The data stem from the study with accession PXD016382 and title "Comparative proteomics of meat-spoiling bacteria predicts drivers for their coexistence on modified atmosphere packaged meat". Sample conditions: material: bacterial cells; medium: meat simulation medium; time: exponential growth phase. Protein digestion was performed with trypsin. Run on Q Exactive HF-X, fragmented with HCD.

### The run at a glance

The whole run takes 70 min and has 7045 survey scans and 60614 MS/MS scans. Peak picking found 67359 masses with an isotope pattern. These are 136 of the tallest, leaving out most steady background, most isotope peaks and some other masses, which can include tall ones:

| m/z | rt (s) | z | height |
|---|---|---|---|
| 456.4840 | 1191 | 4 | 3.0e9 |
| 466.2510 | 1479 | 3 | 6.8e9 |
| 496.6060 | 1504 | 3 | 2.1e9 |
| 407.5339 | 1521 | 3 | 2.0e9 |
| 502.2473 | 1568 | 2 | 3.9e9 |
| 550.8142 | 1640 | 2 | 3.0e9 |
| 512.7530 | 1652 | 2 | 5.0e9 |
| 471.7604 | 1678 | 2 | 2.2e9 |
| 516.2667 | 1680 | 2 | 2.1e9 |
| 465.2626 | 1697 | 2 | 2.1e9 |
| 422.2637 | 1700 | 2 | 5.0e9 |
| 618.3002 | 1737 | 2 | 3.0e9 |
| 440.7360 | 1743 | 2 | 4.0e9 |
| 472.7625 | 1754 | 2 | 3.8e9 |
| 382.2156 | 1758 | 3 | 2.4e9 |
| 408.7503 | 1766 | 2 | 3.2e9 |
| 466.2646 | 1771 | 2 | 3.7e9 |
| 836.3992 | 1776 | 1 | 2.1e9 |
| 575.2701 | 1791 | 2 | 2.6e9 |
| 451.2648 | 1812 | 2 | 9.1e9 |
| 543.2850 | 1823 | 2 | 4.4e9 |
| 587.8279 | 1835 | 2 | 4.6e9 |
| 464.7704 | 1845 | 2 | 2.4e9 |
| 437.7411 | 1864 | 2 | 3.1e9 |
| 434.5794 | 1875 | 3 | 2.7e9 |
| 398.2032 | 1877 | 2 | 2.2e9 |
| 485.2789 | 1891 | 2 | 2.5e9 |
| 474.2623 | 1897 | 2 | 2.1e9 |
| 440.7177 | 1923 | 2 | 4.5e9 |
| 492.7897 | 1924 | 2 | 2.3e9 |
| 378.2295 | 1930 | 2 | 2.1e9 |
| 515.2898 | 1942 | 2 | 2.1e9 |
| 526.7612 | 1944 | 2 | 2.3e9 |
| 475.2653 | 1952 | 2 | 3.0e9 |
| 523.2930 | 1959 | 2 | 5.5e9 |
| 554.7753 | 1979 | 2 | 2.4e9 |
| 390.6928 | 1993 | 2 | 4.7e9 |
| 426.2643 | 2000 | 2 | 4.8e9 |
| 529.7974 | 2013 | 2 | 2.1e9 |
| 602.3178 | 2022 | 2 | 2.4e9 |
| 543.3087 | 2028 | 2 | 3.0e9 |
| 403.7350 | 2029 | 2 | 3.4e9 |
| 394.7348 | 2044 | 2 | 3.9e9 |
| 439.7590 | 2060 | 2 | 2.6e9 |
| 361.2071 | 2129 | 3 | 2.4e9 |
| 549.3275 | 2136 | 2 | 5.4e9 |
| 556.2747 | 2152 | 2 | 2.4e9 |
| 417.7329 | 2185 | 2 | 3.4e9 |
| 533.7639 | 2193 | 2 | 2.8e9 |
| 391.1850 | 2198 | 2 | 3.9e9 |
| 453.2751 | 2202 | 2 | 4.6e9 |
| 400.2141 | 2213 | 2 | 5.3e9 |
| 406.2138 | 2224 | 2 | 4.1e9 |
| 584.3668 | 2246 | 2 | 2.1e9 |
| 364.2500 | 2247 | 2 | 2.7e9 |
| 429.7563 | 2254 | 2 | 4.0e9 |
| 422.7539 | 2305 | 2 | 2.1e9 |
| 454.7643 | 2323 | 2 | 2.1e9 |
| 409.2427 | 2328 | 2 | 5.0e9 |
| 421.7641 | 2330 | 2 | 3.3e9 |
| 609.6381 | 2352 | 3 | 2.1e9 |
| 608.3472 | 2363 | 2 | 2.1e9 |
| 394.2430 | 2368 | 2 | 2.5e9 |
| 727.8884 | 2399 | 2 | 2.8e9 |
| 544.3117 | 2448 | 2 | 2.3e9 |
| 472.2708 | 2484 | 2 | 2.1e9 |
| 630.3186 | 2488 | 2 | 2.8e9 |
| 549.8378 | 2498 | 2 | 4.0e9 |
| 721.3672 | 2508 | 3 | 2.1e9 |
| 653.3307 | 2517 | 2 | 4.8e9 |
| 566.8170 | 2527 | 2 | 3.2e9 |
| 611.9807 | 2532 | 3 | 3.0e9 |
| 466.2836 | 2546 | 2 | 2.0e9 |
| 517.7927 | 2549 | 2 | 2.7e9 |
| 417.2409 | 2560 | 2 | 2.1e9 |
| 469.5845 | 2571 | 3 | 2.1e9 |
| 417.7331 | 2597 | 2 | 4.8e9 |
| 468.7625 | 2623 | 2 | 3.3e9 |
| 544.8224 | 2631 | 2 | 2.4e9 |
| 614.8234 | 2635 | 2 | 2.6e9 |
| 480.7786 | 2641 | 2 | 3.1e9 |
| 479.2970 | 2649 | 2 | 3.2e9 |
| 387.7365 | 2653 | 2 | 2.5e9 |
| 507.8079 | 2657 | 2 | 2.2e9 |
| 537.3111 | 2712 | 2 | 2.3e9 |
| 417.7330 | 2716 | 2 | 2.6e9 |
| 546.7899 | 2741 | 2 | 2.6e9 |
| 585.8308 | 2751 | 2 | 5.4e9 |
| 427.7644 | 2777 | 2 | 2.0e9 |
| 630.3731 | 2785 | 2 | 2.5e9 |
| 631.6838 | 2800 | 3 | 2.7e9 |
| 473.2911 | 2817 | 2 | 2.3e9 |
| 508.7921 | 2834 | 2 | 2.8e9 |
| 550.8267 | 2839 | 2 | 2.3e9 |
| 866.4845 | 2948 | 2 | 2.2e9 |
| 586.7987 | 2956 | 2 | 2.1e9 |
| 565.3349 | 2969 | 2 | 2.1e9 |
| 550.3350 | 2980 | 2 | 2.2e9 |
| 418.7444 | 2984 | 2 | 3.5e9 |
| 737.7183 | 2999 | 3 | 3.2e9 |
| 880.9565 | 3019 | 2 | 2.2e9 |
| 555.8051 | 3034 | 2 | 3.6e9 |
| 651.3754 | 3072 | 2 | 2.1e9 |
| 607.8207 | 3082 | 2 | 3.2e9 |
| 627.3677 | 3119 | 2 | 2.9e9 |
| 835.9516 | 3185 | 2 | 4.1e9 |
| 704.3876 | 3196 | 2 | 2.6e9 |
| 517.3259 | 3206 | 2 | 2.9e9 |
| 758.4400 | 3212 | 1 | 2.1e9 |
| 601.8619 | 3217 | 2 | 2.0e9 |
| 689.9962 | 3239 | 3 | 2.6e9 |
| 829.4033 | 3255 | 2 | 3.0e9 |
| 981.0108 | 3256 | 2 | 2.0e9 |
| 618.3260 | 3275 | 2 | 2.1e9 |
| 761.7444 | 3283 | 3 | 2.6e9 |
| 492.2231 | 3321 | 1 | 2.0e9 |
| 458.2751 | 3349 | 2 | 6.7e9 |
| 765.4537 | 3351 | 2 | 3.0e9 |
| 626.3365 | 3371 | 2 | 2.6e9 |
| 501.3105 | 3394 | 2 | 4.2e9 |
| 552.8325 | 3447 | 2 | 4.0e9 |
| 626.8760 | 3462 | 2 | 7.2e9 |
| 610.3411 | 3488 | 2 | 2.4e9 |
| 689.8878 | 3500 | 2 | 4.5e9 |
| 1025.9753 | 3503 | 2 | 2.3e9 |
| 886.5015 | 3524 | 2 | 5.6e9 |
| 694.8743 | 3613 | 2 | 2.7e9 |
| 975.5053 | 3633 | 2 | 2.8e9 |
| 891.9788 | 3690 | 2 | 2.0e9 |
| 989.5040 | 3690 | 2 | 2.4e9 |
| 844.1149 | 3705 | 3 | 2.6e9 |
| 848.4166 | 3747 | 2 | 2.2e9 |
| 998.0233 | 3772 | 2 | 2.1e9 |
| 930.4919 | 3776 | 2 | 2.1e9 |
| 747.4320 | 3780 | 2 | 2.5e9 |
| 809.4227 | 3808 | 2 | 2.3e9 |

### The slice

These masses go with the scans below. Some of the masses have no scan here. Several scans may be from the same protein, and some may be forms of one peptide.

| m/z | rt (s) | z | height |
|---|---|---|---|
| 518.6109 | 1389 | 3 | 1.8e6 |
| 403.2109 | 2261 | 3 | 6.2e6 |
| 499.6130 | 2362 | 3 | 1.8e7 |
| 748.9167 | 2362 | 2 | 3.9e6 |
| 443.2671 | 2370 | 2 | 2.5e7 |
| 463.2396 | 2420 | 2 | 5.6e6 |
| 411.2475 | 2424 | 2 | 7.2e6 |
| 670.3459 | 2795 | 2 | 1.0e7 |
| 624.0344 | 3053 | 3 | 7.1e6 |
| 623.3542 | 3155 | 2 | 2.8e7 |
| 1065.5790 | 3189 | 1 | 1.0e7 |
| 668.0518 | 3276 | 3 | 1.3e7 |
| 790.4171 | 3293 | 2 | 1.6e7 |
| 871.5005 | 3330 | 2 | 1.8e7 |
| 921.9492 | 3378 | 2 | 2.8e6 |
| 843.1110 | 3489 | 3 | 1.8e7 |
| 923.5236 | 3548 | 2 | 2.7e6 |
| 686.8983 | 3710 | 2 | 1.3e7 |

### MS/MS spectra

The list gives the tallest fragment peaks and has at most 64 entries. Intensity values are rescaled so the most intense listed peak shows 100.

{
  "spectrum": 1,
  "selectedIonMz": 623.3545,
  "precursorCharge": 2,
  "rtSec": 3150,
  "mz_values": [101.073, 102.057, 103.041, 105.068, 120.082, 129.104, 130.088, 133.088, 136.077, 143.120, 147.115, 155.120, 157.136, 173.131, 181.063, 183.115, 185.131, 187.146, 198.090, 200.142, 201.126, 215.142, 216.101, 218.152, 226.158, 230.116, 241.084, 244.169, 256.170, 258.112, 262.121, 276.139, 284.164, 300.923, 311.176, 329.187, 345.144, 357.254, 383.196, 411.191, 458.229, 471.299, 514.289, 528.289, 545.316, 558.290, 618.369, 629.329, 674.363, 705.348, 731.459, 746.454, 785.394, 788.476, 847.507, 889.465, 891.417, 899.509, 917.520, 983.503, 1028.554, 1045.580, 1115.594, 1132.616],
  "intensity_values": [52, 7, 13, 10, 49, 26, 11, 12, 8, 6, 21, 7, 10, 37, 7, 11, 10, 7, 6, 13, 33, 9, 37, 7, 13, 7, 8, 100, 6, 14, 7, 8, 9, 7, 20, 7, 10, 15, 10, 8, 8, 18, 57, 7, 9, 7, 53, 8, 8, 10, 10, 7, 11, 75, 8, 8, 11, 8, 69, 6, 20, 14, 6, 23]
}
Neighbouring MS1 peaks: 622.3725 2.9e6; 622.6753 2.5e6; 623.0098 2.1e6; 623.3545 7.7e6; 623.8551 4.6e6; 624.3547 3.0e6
What each peak is:
y1 +K	147.115
y2 +P	244.169
y3 +L	357.254
y4 +N	471.299
y5 +F	618.369
y6 +L	731.459
y7 +G	788.476
y8 +E	917.520
y9 +Q	1045.580
y10 +S	1132.616
b2 +LS	201.126
b3 +Q	329.187
b4 +E	458.229
y1-H2O	129.104
y1-NH3	130.088
y2-H2O	226.158
y8-H2O	899.509
y9-NH3	1028.554
y9-H2O^2	514.289
y10-NH3	1115.594
b2-H2O	183.115
b3-H2O	311.176
a2	173.131
internal SQ-H2O	198.090
internal SQ	216.101
internal QE-CO	230.116
internal QE	258.112
internal FN	262.121
internal SQE	345.144
immonium Q	101.073
immonium E	102.057
immonium F	120.082
First choice: LSQEGLFNLPK [0.99]

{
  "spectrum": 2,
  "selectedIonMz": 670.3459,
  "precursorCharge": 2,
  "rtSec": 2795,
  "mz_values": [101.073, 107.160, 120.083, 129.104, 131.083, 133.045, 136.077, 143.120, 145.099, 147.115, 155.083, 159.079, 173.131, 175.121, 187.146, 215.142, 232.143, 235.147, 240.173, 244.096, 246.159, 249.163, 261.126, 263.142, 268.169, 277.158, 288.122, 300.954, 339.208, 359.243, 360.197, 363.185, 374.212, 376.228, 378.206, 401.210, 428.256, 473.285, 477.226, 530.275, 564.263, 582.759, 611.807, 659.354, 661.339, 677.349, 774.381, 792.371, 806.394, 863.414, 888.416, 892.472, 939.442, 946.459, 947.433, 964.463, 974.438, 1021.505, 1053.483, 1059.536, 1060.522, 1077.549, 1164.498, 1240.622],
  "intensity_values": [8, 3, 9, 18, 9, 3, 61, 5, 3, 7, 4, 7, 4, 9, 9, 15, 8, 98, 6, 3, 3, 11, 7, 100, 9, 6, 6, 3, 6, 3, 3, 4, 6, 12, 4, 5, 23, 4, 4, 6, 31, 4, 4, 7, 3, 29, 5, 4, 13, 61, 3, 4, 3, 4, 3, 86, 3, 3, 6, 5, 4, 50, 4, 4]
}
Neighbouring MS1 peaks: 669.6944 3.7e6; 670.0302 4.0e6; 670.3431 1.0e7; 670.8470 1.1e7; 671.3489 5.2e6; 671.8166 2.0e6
What each peak is:
y1 +R	175.121
y2 +G	232.143
y3 +M	363.185
y4 +N	477.226
y5 +S	564.263
y6 +I	677.349
y7 +E	806.394
y8 +G	863.414
y9 +T	964.463
y10 +L	1077.549
y11 +Y	1240.622
b2 +VY	263.142
b3 +L	376.228
y9-H2O	946.459
y9-NH3	947.433
y10-H2O	1059.536
y10-NH3	1060.522
y10-H2O^2	530.275
y11-H2O^2	611.807
a2	235.147
p-H2O^2	661.339
internal TG-CO	131.083
internal TG	159.079
internal LT-CO	187.146
internal LT	215.142
internal YL-CO	249.163
internal YL	277.158
internal TGE	288.122
internal YLT-H2O	360.197
internal YLT	378.206
internal LTGE	401.210
immonium Y	136.077
First choice: VYLTGEISNMGR [0.99]

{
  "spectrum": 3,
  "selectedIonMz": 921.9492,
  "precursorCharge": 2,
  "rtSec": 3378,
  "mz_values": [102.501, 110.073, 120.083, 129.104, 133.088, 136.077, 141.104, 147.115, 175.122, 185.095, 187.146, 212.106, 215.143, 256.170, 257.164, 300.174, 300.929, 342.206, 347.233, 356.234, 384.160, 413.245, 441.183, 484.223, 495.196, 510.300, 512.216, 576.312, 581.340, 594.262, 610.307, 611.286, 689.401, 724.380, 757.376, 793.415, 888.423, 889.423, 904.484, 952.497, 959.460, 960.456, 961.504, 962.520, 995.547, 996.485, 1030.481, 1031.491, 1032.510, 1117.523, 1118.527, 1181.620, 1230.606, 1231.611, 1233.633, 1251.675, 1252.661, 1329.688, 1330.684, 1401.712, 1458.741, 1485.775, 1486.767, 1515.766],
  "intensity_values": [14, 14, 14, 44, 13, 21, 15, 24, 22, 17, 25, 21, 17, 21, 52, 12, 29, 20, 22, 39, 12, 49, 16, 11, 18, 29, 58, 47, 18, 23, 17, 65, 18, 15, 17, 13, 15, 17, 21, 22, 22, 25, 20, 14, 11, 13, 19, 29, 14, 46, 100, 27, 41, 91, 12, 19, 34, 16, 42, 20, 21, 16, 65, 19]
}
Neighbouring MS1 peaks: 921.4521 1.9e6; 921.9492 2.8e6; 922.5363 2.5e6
What each peak is:
y1 +R	175.122
y5	610.307
y6 +F	757.376
y7 +M	888.423
y8 +A	959.460
y9 +A	1030.481
y10 +S	1117.523
y11 +I	1230.606
y12 +V	1329.688
b4	384.160
b5 +G	441.183
b6 +A	512.216
b7 +V	611.286
b8 +I	724.380
b13	1231.611
b6-NH3	495.196
b7-NH3	594.262
a2	185.095
a6	484.223
immonium F	120.083
immonium Y	136.077
y7+i	889.423
y8+i	960.456
y9+i	1031.491
y10+i	1118.527
y12+i	1330.684
First choice: DPNGGAVISAAMFSYANR with an M+2 precursor [0.90]

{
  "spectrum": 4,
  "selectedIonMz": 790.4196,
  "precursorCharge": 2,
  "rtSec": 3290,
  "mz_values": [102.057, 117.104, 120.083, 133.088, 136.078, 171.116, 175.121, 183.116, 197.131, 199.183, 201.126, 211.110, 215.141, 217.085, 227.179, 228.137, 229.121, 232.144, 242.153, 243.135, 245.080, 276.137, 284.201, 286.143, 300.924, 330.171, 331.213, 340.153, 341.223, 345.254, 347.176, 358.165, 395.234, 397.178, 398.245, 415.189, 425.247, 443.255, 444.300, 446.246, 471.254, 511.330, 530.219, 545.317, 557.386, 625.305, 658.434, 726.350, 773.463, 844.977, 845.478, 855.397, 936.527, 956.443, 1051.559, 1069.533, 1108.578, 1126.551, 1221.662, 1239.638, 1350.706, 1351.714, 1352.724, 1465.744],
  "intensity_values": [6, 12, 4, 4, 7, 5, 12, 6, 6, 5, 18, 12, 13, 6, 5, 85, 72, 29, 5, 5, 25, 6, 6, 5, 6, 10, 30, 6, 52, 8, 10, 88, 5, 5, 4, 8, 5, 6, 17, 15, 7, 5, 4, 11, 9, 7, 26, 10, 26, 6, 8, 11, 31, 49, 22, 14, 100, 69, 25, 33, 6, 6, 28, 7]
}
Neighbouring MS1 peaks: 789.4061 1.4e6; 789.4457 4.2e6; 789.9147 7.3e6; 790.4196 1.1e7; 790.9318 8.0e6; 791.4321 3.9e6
What each peak is:
y1 +R	175.121
y2 +G	232.144
y3 +V	331.213
y4 +I	444.300
y5 +L	557.386
y6 +T	658.434
y7 +D	773.463
y8 +Y	936.527
y9 +D	1051.559
y10 +G	1108.578
y11 +L	1221.662
y12 +E	1350.706
y13 +D	1465.744
b2 +ID	229.121
b3 +E	358.165
b4 +L	471.254
b2-H2O	211.110
b3-H2O	340.153
a2	201.126
a3	330.171
a4	443.255
internal LG	171.116
internal TL-H2O	197.131
internal LI-CO	199.183
internal TL	215.141
internal DT	217.085
internal LI	227.179
internal EL	243.135
internal DE	245.080
internal LGD	286.143
internal DELG	415.189
immonium E	102.057
immonium Y	136.078
y12+i	1351.714
First choice: IDELGDYDTLIVGR with an M+1 precursor [0.99]

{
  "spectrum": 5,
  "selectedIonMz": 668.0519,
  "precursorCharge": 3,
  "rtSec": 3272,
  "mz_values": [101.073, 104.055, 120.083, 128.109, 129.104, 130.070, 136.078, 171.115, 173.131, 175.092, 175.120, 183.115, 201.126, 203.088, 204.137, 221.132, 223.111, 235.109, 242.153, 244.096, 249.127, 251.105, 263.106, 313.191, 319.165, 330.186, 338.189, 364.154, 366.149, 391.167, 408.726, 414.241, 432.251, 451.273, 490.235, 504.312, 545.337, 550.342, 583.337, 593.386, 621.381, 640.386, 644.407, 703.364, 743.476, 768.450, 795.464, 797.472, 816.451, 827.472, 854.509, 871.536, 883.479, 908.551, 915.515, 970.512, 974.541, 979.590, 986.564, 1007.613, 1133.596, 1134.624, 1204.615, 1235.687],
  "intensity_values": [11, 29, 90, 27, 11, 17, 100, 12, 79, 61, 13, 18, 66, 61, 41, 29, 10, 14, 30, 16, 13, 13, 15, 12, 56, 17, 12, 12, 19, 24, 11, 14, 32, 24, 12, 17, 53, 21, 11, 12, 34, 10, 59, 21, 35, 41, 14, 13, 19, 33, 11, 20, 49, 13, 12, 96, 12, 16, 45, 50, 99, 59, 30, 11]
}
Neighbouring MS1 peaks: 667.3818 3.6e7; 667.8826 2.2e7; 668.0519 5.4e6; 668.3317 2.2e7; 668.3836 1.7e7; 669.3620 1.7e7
What each peak is:
y8	827.472
y8^2	414.241
y9 +F	974.541
b6	703.364
b7 +I	816.451
b7^2	408.726
b8 +V	915.515
y1-H2O	129.104
y2-NH3^2	130.070
immonium Q	101.073
immonium F	120.083
immonium Y	136.078
First choice: RYPSAQIVLFPAVVQGEK [0.85]
Likely also present: VTFDQVVLIDGK (2+, m/z 667.38): b2 201.126, y2 204.137, y3 319.165, y4 432.251, y5 545.337, y6 644.407, y7 743.476, y8 871.536, y9 986.564

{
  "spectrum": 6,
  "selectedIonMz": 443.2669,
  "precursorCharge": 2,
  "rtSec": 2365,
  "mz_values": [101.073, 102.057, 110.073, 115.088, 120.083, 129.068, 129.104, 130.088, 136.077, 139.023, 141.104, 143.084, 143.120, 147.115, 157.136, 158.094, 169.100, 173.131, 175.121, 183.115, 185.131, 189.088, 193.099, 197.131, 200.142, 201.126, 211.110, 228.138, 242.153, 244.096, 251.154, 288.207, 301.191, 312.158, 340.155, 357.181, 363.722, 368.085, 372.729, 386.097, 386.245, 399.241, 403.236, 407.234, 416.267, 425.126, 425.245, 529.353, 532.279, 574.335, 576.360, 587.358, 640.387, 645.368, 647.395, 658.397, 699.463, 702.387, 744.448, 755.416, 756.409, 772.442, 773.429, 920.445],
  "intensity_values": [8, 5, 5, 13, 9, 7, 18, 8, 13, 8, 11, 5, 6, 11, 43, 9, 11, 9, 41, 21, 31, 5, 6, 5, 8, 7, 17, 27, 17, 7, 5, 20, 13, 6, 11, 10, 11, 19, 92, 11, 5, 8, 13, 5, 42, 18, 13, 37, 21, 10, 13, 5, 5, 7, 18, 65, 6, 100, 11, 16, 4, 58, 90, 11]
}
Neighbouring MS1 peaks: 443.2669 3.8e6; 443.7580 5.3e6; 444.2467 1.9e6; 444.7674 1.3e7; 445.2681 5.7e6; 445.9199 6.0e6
What each peak is:
y1 +R	175.121
y2 +I	288.207
y3 +Q	416.267
y4 +L	529.353
y5 +E	658.397
y6 +N	772.442
b2 +LN	228.138
b3 +E	357.181
y1-NH3	158.094
y3-NH3	399.241
y5-H2O	640.387
y6-NH3	755.416
b2-NH3	211.110
b3-NH3	340.155
a2	200.142
immonium Q	101.073
immonium E	102.057
First choice: LNELQIR [0.99]

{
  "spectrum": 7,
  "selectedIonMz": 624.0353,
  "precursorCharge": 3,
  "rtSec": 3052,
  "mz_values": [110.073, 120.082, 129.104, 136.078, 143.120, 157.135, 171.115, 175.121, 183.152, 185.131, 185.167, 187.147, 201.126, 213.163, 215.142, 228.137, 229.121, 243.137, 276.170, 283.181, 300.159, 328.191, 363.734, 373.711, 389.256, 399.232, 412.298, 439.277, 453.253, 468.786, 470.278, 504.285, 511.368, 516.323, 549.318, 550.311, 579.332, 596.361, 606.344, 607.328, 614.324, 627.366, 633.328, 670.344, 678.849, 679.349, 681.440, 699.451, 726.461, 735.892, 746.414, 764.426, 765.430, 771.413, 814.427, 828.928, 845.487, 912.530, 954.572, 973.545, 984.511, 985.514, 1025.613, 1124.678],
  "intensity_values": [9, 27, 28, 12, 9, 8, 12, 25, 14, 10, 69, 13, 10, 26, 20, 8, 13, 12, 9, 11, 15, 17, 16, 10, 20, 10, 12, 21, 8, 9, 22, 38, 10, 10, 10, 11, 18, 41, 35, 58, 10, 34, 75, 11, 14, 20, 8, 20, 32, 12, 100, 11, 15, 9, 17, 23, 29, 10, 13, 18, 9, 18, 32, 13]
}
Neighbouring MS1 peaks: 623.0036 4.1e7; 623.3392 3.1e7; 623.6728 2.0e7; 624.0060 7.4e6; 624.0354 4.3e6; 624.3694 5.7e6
What each peak is:
y1 +R	175.121
y2 +T	276.170
y3 +I	389.256
y4 +D	504.285
y5 +E	633.328
y6 +I	746.414
y6^2	373.711
y7 +V	845.487
y9 +GA	973.545
b4	412.298
b5 +V	511.368
b7 +TS	699.451
b10 +PTG	954.572
b11 +A	1025.613
b12 +V	1124.678
b7-H2O	681.440
b10-H2O^2	468.786
internal GAV	228.137
First choice: KIAVVTSPTGAVIEDITR [0.99]
Likely also present: VLDAIEELGYHPNAVAR (3+, m/z 623.00): b2 213.163, b3 328.191, b4 399.232, y6 627.366, y7 764.426, y9 984.511

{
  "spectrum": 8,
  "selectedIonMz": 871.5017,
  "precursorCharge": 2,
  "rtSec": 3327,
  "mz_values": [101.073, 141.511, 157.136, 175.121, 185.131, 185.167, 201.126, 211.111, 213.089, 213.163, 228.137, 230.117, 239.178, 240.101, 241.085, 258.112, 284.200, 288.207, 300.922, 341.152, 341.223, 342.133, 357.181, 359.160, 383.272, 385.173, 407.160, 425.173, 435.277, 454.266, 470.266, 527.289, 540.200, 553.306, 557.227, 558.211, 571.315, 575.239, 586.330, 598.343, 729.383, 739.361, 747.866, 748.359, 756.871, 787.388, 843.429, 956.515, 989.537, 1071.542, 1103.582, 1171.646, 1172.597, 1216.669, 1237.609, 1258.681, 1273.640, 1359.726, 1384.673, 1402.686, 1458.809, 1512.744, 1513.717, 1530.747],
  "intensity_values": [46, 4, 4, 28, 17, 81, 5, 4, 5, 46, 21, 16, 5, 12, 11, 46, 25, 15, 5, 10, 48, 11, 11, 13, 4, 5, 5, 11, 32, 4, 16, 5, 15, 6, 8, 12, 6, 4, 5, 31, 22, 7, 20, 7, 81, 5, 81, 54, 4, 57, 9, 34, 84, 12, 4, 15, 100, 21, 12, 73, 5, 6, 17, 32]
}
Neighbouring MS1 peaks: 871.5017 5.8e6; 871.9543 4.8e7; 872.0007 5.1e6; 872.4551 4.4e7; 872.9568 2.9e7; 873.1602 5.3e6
Relative to scan 7, this peptide measures about 128.10 Da lighter. Recurring here: scan 7's y1. Moved by the same mass: scan 7's b4 to 284.200 (b3 here), b5 to 383.272 (b4 here).
What each peak is:
y1 +R	175.121
y11	1171.646
y11^2	586.330
y12 +S	1258.681
y13 +T	1359.726
y14 +V	1458.809
b2 +IA	185.131
b3 +V	284.200
b4 +V	383.272
y6-NH3	729.383
y9-NH3	956.515
a2	157.136
First choice: IAVVTSPTGAVIEDITR [0.90]
Likely also present: IVQETTDINMYFIR (2+, m/z 871.95): b2 213.163, y2 288.207, b3 341.223, y3 435.277, b4 470.266, b5 571.315, y4 598.343, y6 843.429, y8 1071.542, y9 1172.597, y10 1273.640, y11 1402.686, y12 1530.747

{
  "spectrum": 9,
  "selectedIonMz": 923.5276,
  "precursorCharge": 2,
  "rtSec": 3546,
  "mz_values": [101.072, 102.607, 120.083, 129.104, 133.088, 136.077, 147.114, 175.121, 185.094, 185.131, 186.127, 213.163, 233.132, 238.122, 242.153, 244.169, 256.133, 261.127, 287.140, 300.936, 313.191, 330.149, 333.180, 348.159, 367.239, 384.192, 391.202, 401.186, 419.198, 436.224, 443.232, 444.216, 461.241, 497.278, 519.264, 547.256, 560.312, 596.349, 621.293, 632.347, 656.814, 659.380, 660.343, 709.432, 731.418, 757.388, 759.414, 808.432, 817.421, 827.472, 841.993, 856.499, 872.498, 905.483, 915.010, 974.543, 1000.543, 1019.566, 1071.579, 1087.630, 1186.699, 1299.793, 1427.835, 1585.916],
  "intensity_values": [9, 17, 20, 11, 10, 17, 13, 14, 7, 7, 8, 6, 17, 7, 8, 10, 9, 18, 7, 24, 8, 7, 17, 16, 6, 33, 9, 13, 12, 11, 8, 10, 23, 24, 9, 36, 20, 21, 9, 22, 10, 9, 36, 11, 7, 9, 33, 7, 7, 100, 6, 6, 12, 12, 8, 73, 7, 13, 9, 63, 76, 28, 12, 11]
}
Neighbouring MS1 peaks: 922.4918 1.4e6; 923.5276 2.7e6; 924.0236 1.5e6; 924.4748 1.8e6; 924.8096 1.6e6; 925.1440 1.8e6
Relative to scan 5, the neutral mass is about 156.09 Da lighter. Recurring here: that scan's y8 and y9. Shifted by that mass: that scan's b7 to 660.343 (b6 here), b8 to 759.414 (b7 here).
What each peak is:
y1 +K	147.114
y3 +GE	333.180
y4 +Q	461.241
y5 +V	560.312
y6 +V	659.380
y8 +PA	827.472
y9 +F	974.543
y10 +L	1087.630
y11 +V	1186.699
y12 +I	1299.793
y13 +Q	1427.835
y15 +SA	1585.916
y16^2 +P	841.993
b2 +YP	261.127
b3 +S	348.159
b4 +A	419.198
b5 +Q	547.256
b6 +I	660.343
b7 +V	759.414
b8 +L	872.498
b9 +F	1019.566
y1-H2O	129.104
y4-H2O	443.232
y4-NH3	444.216
b3-H2O	330.149
b4-H2O	401.186
a2	233.132
a4	391.202
a5	519.264
a6	632.347
a7	731.418
p-NH3^2	915.010
internal PS	185.094
internal IV	213.163
internal PSA-H2O	238.122
internal QI	242.153
internal PSA	256.133
internal SAQ	287.140
internal AQI	313.191
internal PAVV	367.239
internal PSAQ	384.192
internal PSAQI	497.278
internal PSAQIV	596.349
immonium Q	101.072
immonium F	120.083
immonium Y	136.077
First choice: YPSAQIVLFPAVVQGEK [0.90]

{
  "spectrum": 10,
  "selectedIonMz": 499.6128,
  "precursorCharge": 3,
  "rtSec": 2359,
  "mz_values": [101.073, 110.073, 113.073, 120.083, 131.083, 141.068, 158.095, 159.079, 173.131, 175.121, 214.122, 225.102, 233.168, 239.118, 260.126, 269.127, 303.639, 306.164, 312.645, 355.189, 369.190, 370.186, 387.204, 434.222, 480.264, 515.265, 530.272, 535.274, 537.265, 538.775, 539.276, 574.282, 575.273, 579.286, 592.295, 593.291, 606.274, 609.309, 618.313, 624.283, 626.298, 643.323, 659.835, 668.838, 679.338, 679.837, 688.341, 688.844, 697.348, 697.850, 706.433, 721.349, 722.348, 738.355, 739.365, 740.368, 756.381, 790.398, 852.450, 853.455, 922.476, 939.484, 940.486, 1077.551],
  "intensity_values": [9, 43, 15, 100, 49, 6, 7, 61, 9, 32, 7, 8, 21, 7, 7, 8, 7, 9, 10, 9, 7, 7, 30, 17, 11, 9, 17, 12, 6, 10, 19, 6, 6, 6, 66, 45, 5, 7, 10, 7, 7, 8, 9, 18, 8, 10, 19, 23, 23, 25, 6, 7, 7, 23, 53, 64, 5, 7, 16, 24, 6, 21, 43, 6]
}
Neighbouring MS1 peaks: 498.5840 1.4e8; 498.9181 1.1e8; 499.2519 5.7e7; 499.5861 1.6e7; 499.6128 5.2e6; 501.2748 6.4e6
What each peak is:
y1 +R	175.121
y3 +PD	387.204
y4 +Q	515.265
y5 +Q	643.323
y6 +F	790.398
b4	480.264
b6 +II	706.433
y1-NH3	158.095
y3-H2O	369.190
y5-NH3	626.298
immonium Q	101.073
immonium H	110.073
immonium F	120.083
First choice: ITQHIIFQQPDR with an M+1 precursor [0.95]

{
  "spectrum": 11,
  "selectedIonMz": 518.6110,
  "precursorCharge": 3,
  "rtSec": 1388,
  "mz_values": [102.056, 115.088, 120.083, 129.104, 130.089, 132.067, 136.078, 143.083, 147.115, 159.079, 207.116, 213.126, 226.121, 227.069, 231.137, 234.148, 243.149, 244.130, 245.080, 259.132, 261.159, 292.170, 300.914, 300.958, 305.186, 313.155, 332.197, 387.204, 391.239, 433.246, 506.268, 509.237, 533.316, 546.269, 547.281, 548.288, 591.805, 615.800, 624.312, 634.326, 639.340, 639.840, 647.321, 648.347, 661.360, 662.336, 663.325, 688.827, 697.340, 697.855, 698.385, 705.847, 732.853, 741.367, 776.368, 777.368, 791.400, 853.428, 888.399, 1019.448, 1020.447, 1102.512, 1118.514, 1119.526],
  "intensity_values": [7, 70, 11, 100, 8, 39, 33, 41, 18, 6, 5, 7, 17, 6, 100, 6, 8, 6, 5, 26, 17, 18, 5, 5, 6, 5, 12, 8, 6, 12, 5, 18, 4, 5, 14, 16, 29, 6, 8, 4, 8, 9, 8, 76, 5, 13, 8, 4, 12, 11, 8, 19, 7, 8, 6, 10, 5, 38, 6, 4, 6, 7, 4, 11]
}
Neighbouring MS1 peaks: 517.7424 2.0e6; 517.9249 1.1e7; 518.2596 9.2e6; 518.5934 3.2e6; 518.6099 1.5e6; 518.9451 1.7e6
What each peak is:
y1 +K	147.115
y2 +S	234.148
y3 +A	305.186
y8	853.428
y10^2 +NK	548.288
y11^2 +S	591.805
y12^2 +L	648.347
y1-H2O	129.104
y1-NH3	130.089
y12-H2O^2	639.340
y12-NH3^2	639.840
a1	102.056
First choice: EKLSNKPEQGHASK with an M+1 precursor [0.90]

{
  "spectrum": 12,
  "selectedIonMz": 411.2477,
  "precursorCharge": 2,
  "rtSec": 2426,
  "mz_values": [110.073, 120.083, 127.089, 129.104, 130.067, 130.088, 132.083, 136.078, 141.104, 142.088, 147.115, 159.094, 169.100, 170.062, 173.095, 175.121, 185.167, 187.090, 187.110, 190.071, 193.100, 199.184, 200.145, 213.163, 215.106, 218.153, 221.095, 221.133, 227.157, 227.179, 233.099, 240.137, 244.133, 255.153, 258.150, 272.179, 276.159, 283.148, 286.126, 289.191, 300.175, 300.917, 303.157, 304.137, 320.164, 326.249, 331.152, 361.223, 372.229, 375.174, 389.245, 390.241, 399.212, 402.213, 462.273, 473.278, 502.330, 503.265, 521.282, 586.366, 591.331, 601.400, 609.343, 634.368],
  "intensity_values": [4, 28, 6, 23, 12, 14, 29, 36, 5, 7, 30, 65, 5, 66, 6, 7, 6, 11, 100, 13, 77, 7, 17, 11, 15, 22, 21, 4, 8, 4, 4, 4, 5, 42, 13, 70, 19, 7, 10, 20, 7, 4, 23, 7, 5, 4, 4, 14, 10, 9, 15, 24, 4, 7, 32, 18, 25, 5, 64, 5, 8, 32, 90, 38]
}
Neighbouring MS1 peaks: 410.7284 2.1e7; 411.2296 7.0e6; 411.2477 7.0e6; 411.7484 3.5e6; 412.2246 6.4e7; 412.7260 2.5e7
What each peak is:
y1 +K	147.115
y2 +E	276.159
y3 +I	389.245
y4 +L	502.330
y5 +V	601.400
b2 +GY	221.095
b3 +V	320.164
y1-H2O	129.104
y1-NH3	130.088
y2-H2O	258.150
a2	193.100
internal VLI	326.249
immonium Y	136.078
First choice: GYVLIEK [0.99]

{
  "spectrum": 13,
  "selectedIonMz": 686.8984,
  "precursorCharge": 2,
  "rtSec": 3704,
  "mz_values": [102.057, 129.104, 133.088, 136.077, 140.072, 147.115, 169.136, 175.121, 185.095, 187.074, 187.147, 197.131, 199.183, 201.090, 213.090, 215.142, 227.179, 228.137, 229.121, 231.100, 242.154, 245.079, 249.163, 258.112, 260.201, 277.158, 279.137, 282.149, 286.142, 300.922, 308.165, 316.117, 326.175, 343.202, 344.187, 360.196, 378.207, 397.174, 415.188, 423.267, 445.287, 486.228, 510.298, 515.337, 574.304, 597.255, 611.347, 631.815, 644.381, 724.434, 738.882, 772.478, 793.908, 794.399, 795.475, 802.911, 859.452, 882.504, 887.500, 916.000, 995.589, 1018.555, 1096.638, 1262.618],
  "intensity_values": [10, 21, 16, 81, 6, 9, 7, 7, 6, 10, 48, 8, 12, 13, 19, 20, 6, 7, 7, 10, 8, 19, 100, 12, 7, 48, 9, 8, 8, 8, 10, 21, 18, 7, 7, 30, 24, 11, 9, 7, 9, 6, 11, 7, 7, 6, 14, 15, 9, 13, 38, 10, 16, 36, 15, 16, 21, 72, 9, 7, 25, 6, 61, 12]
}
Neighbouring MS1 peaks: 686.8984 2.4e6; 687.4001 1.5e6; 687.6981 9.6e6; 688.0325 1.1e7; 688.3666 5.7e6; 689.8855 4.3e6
What each peak is:
y1 +K	147.115
y2 +L	260.201
y3 +Y	423.267
y4 +S	510.298
y5 +T	611.347
y6 +L	724.434
y7 +A	795.475
y8 +S	882.504
y9 +I	995.589
y10 +T	1096.638
b2 +YL	277.158
b3 +T	378.207
y1-H2O	129.104
b3-H2O	360.196
a2	249.163
internal LT-CO	187.147
internal LT-H2O	197.131
internal LT	215.142
immonium Y	136.077
First choice: YLTISALTSYLK [0.99]
Likely also present: ETLLQTIDEMDKEVQIR (3+, m/z 687.70): y1 175.121, b2 231.100, b3 344.187, y4 515.337, y5 644.381, y6 772.478, y7 887.500, y10 1262.618

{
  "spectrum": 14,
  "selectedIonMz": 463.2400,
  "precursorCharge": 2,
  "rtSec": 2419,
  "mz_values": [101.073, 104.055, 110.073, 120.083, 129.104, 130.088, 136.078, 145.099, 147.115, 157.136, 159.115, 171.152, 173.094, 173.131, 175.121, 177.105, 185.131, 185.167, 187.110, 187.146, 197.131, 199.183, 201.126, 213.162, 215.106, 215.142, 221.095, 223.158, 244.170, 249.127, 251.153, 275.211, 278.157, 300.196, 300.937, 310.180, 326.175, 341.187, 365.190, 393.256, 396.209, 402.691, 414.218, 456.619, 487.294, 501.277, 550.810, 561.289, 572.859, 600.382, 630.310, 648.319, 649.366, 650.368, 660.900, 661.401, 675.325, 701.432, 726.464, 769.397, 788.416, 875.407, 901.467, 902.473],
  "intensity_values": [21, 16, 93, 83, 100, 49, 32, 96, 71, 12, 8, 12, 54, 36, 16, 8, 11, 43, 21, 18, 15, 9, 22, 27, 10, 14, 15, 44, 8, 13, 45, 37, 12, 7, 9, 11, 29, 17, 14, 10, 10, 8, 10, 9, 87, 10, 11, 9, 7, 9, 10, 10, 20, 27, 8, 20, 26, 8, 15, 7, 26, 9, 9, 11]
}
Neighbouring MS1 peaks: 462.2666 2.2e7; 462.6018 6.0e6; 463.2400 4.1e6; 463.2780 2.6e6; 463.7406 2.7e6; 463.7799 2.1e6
What each peak is:
y1 +K	147.115
y2 +M	278.157
y3 +S	365.190
y5 +YF	675.325
y6 +L	788.416
b2 +HL	251.153
b3 +Y	414.218
b4 +F	561.289
b5 +S	648.319
y1-H2O	129.104
y1-NH3	130.088
b3-H2O	396.209
b5-H2O	630.310
a2	223.158
immonium M	104.055
immonium H	110.073
immonium F	120.083
immonium Y	136.078
First choice: HLYFSMK [0.99]

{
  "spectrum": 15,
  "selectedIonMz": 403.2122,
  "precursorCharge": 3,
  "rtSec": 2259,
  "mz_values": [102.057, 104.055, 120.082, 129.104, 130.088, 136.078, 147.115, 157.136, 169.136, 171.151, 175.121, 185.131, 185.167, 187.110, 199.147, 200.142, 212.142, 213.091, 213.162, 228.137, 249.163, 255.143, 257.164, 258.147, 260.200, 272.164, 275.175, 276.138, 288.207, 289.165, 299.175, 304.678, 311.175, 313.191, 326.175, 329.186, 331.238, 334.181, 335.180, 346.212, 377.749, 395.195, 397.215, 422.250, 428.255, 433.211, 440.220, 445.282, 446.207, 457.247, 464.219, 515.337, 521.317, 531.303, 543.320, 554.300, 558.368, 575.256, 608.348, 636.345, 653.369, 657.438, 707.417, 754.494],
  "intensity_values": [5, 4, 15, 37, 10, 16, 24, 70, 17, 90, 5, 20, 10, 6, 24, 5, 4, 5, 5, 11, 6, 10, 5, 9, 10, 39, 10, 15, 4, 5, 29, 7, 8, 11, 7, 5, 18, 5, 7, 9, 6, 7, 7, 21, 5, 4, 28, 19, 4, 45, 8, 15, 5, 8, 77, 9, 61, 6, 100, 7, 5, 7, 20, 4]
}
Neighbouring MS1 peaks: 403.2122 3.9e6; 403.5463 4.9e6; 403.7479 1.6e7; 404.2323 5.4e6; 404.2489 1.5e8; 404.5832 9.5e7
What each peak is:
y1 +K	147.115
y3 +GM	335.180
y4 +E	464.219
y1-NH3	130.088
y4-H2O	446.207
y5-H2O	575.256
b5-H2O^2	299.175
immonium M	104.055
immonium F	120.082
First choice: LKFEPEEGMK [0.90]

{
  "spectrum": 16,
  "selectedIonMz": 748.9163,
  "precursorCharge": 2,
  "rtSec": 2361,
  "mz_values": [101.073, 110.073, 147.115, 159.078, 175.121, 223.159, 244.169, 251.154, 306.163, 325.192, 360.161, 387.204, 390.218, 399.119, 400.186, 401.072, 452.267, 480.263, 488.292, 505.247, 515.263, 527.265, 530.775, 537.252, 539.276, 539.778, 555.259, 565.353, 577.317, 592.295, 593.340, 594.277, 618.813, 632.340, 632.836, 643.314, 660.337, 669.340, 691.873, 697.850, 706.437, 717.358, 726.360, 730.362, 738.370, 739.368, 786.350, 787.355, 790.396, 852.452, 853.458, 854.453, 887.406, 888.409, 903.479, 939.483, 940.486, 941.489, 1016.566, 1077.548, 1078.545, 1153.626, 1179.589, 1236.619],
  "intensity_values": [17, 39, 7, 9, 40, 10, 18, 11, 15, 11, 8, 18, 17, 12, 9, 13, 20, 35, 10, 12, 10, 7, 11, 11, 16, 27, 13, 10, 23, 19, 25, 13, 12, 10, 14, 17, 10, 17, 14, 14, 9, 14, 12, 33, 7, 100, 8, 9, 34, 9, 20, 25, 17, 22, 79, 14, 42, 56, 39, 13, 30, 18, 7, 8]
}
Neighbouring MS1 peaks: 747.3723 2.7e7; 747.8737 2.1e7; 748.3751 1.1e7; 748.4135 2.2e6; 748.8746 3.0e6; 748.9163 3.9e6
What each peak is:
y1 +R	175.121
y3 +PD	387.204
y4 +Q	515.263
y6 +FQ	790.396
y7 +I	903.479
y8 +I	1016.566
y9 +H	1153.626
y9^2	577.317
y11^2 +TQ	691.873
b4	480.263
b6 +II	706.437
y10-H2O^2	632.340
y10-NH3^2	632.836
b3-H2O	325.192
a4	452.267
immonium Q	101.073
immonium H	110.073
First choice: ITQHIIFQQPDR with an M+1 precursor [0.99]

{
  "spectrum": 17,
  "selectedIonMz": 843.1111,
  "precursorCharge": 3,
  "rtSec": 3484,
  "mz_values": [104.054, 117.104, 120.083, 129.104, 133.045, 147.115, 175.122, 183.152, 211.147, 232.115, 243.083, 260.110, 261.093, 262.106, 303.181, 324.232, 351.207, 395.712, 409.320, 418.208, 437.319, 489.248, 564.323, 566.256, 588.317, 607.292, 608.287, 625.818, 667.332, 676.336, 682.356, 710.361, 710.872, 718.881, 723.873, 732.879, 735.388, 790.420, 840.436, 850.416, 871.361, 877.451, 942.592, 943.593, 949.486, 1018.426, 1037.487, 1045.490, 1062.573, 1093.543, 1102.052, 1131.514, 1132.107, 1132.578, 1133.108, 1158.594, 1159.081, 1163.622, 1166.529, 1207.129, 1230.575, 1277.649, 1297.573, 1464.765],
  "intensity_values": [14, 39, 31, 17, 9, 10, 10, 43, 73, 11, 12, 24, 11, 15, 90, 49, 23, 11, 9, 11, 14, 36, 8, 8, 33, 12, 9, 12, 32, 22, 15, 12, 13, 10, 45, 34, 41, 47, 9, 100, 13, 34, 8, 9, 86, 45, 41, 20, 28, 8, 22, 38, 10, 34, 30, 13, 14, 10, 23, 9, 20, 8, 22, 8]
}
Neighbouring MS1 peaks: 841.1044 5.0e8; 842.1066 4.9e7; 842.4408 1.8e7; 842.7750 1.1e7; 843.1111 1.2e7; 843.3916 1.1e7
What each peak is:
y1 +R	175.122
y2 +Q	303.181
y3 +D	418.208
y4 +A	489.248
y5 +V	588.317
y6 +F	735.388
y7 +D	850.416
y8 +V	949.486
y9 +L	1062.573
y10 +T	1163.622
y20^2	1102.052
y21^2 +I	1158.594
y22^2 +P	1207.129
b2 +IP	211.147
b3 +I	324.232
b4 +I	437.319
b13^2	682.356
b14 +T	1464.765
b14^2	732.879
y20-NH3^2	1093.543
b14-H2O^2	723.873
a2	183.152
a4	409.320
immonium F	120.083
First choice: IPIISSVGHETDNTLVDFVADQR with an M+1 precursor [0.99]

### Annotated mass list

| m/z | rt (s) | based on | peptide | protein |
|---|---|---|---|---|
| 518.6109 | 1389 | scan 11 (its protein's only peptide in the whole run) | EKLSNKPEQGHASK with an M+1 precursor | rplC (rests on one peptide) |
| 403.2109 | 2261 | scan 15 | LKFEPEEGMK | xseA |
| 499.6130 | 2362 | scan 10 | ITQHIIFQQPDR with an M+1 precursor | xseA |
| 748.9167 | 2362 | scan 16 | ITQHIIFQQPDR with an M+1 precursor | xseA |
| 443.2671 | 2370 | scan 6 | LNELQIR | xseA |
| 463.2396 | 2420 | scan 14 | HLYFSMK | xseA |
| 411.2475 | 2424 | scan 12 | GYVLIEK | xseA |
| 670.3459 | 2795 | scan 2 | VYLTGEISNMGR | xseA |
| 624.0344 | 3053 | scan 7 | KIAVVTSPTGAVIEDITR | xseA |
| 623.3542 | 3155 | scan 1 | LSQEGLFNLPK | xseA |
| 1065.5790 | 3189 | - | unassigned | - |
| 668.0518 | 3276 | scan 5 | RYPSAQIVLFPAVVQGEK | xseA |
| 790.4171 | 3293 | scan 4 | IDELGDYDTLIVGR with an M+1 precursor | xseA |
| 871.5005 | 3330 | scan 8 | IAVVTSPTGAVIEDITR | xseA |
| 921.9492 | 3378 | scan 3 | DPNGGAVISAAMFSYANR with an M+2 precursor | xseA |
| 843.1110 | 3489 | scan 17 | IPIISSVGHETDNTLVDFVADQR with an M+1 precursor | xseA |
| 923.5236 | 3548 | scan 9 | YPSAQIVLFPAVVQGEK | xseA |
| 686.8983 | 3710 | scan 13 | YLTISALTSYLK | xseA |

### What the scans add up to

- Scans 1, 2, 3, 4, 5, 6, 7, 8, 9, 10, 12, 13, 14, 15, 16 and 17: 15 peptides of Exodeoxyribonuclease 7 large subunit (xseA, A0A9Q3XSM0). These scans cover residues 7-18, 30-41, 46-80, 122-132, 141-158, 163-180, 192-205, 230-252, 275-281, 300-311 and 383-389 of its 428 residues.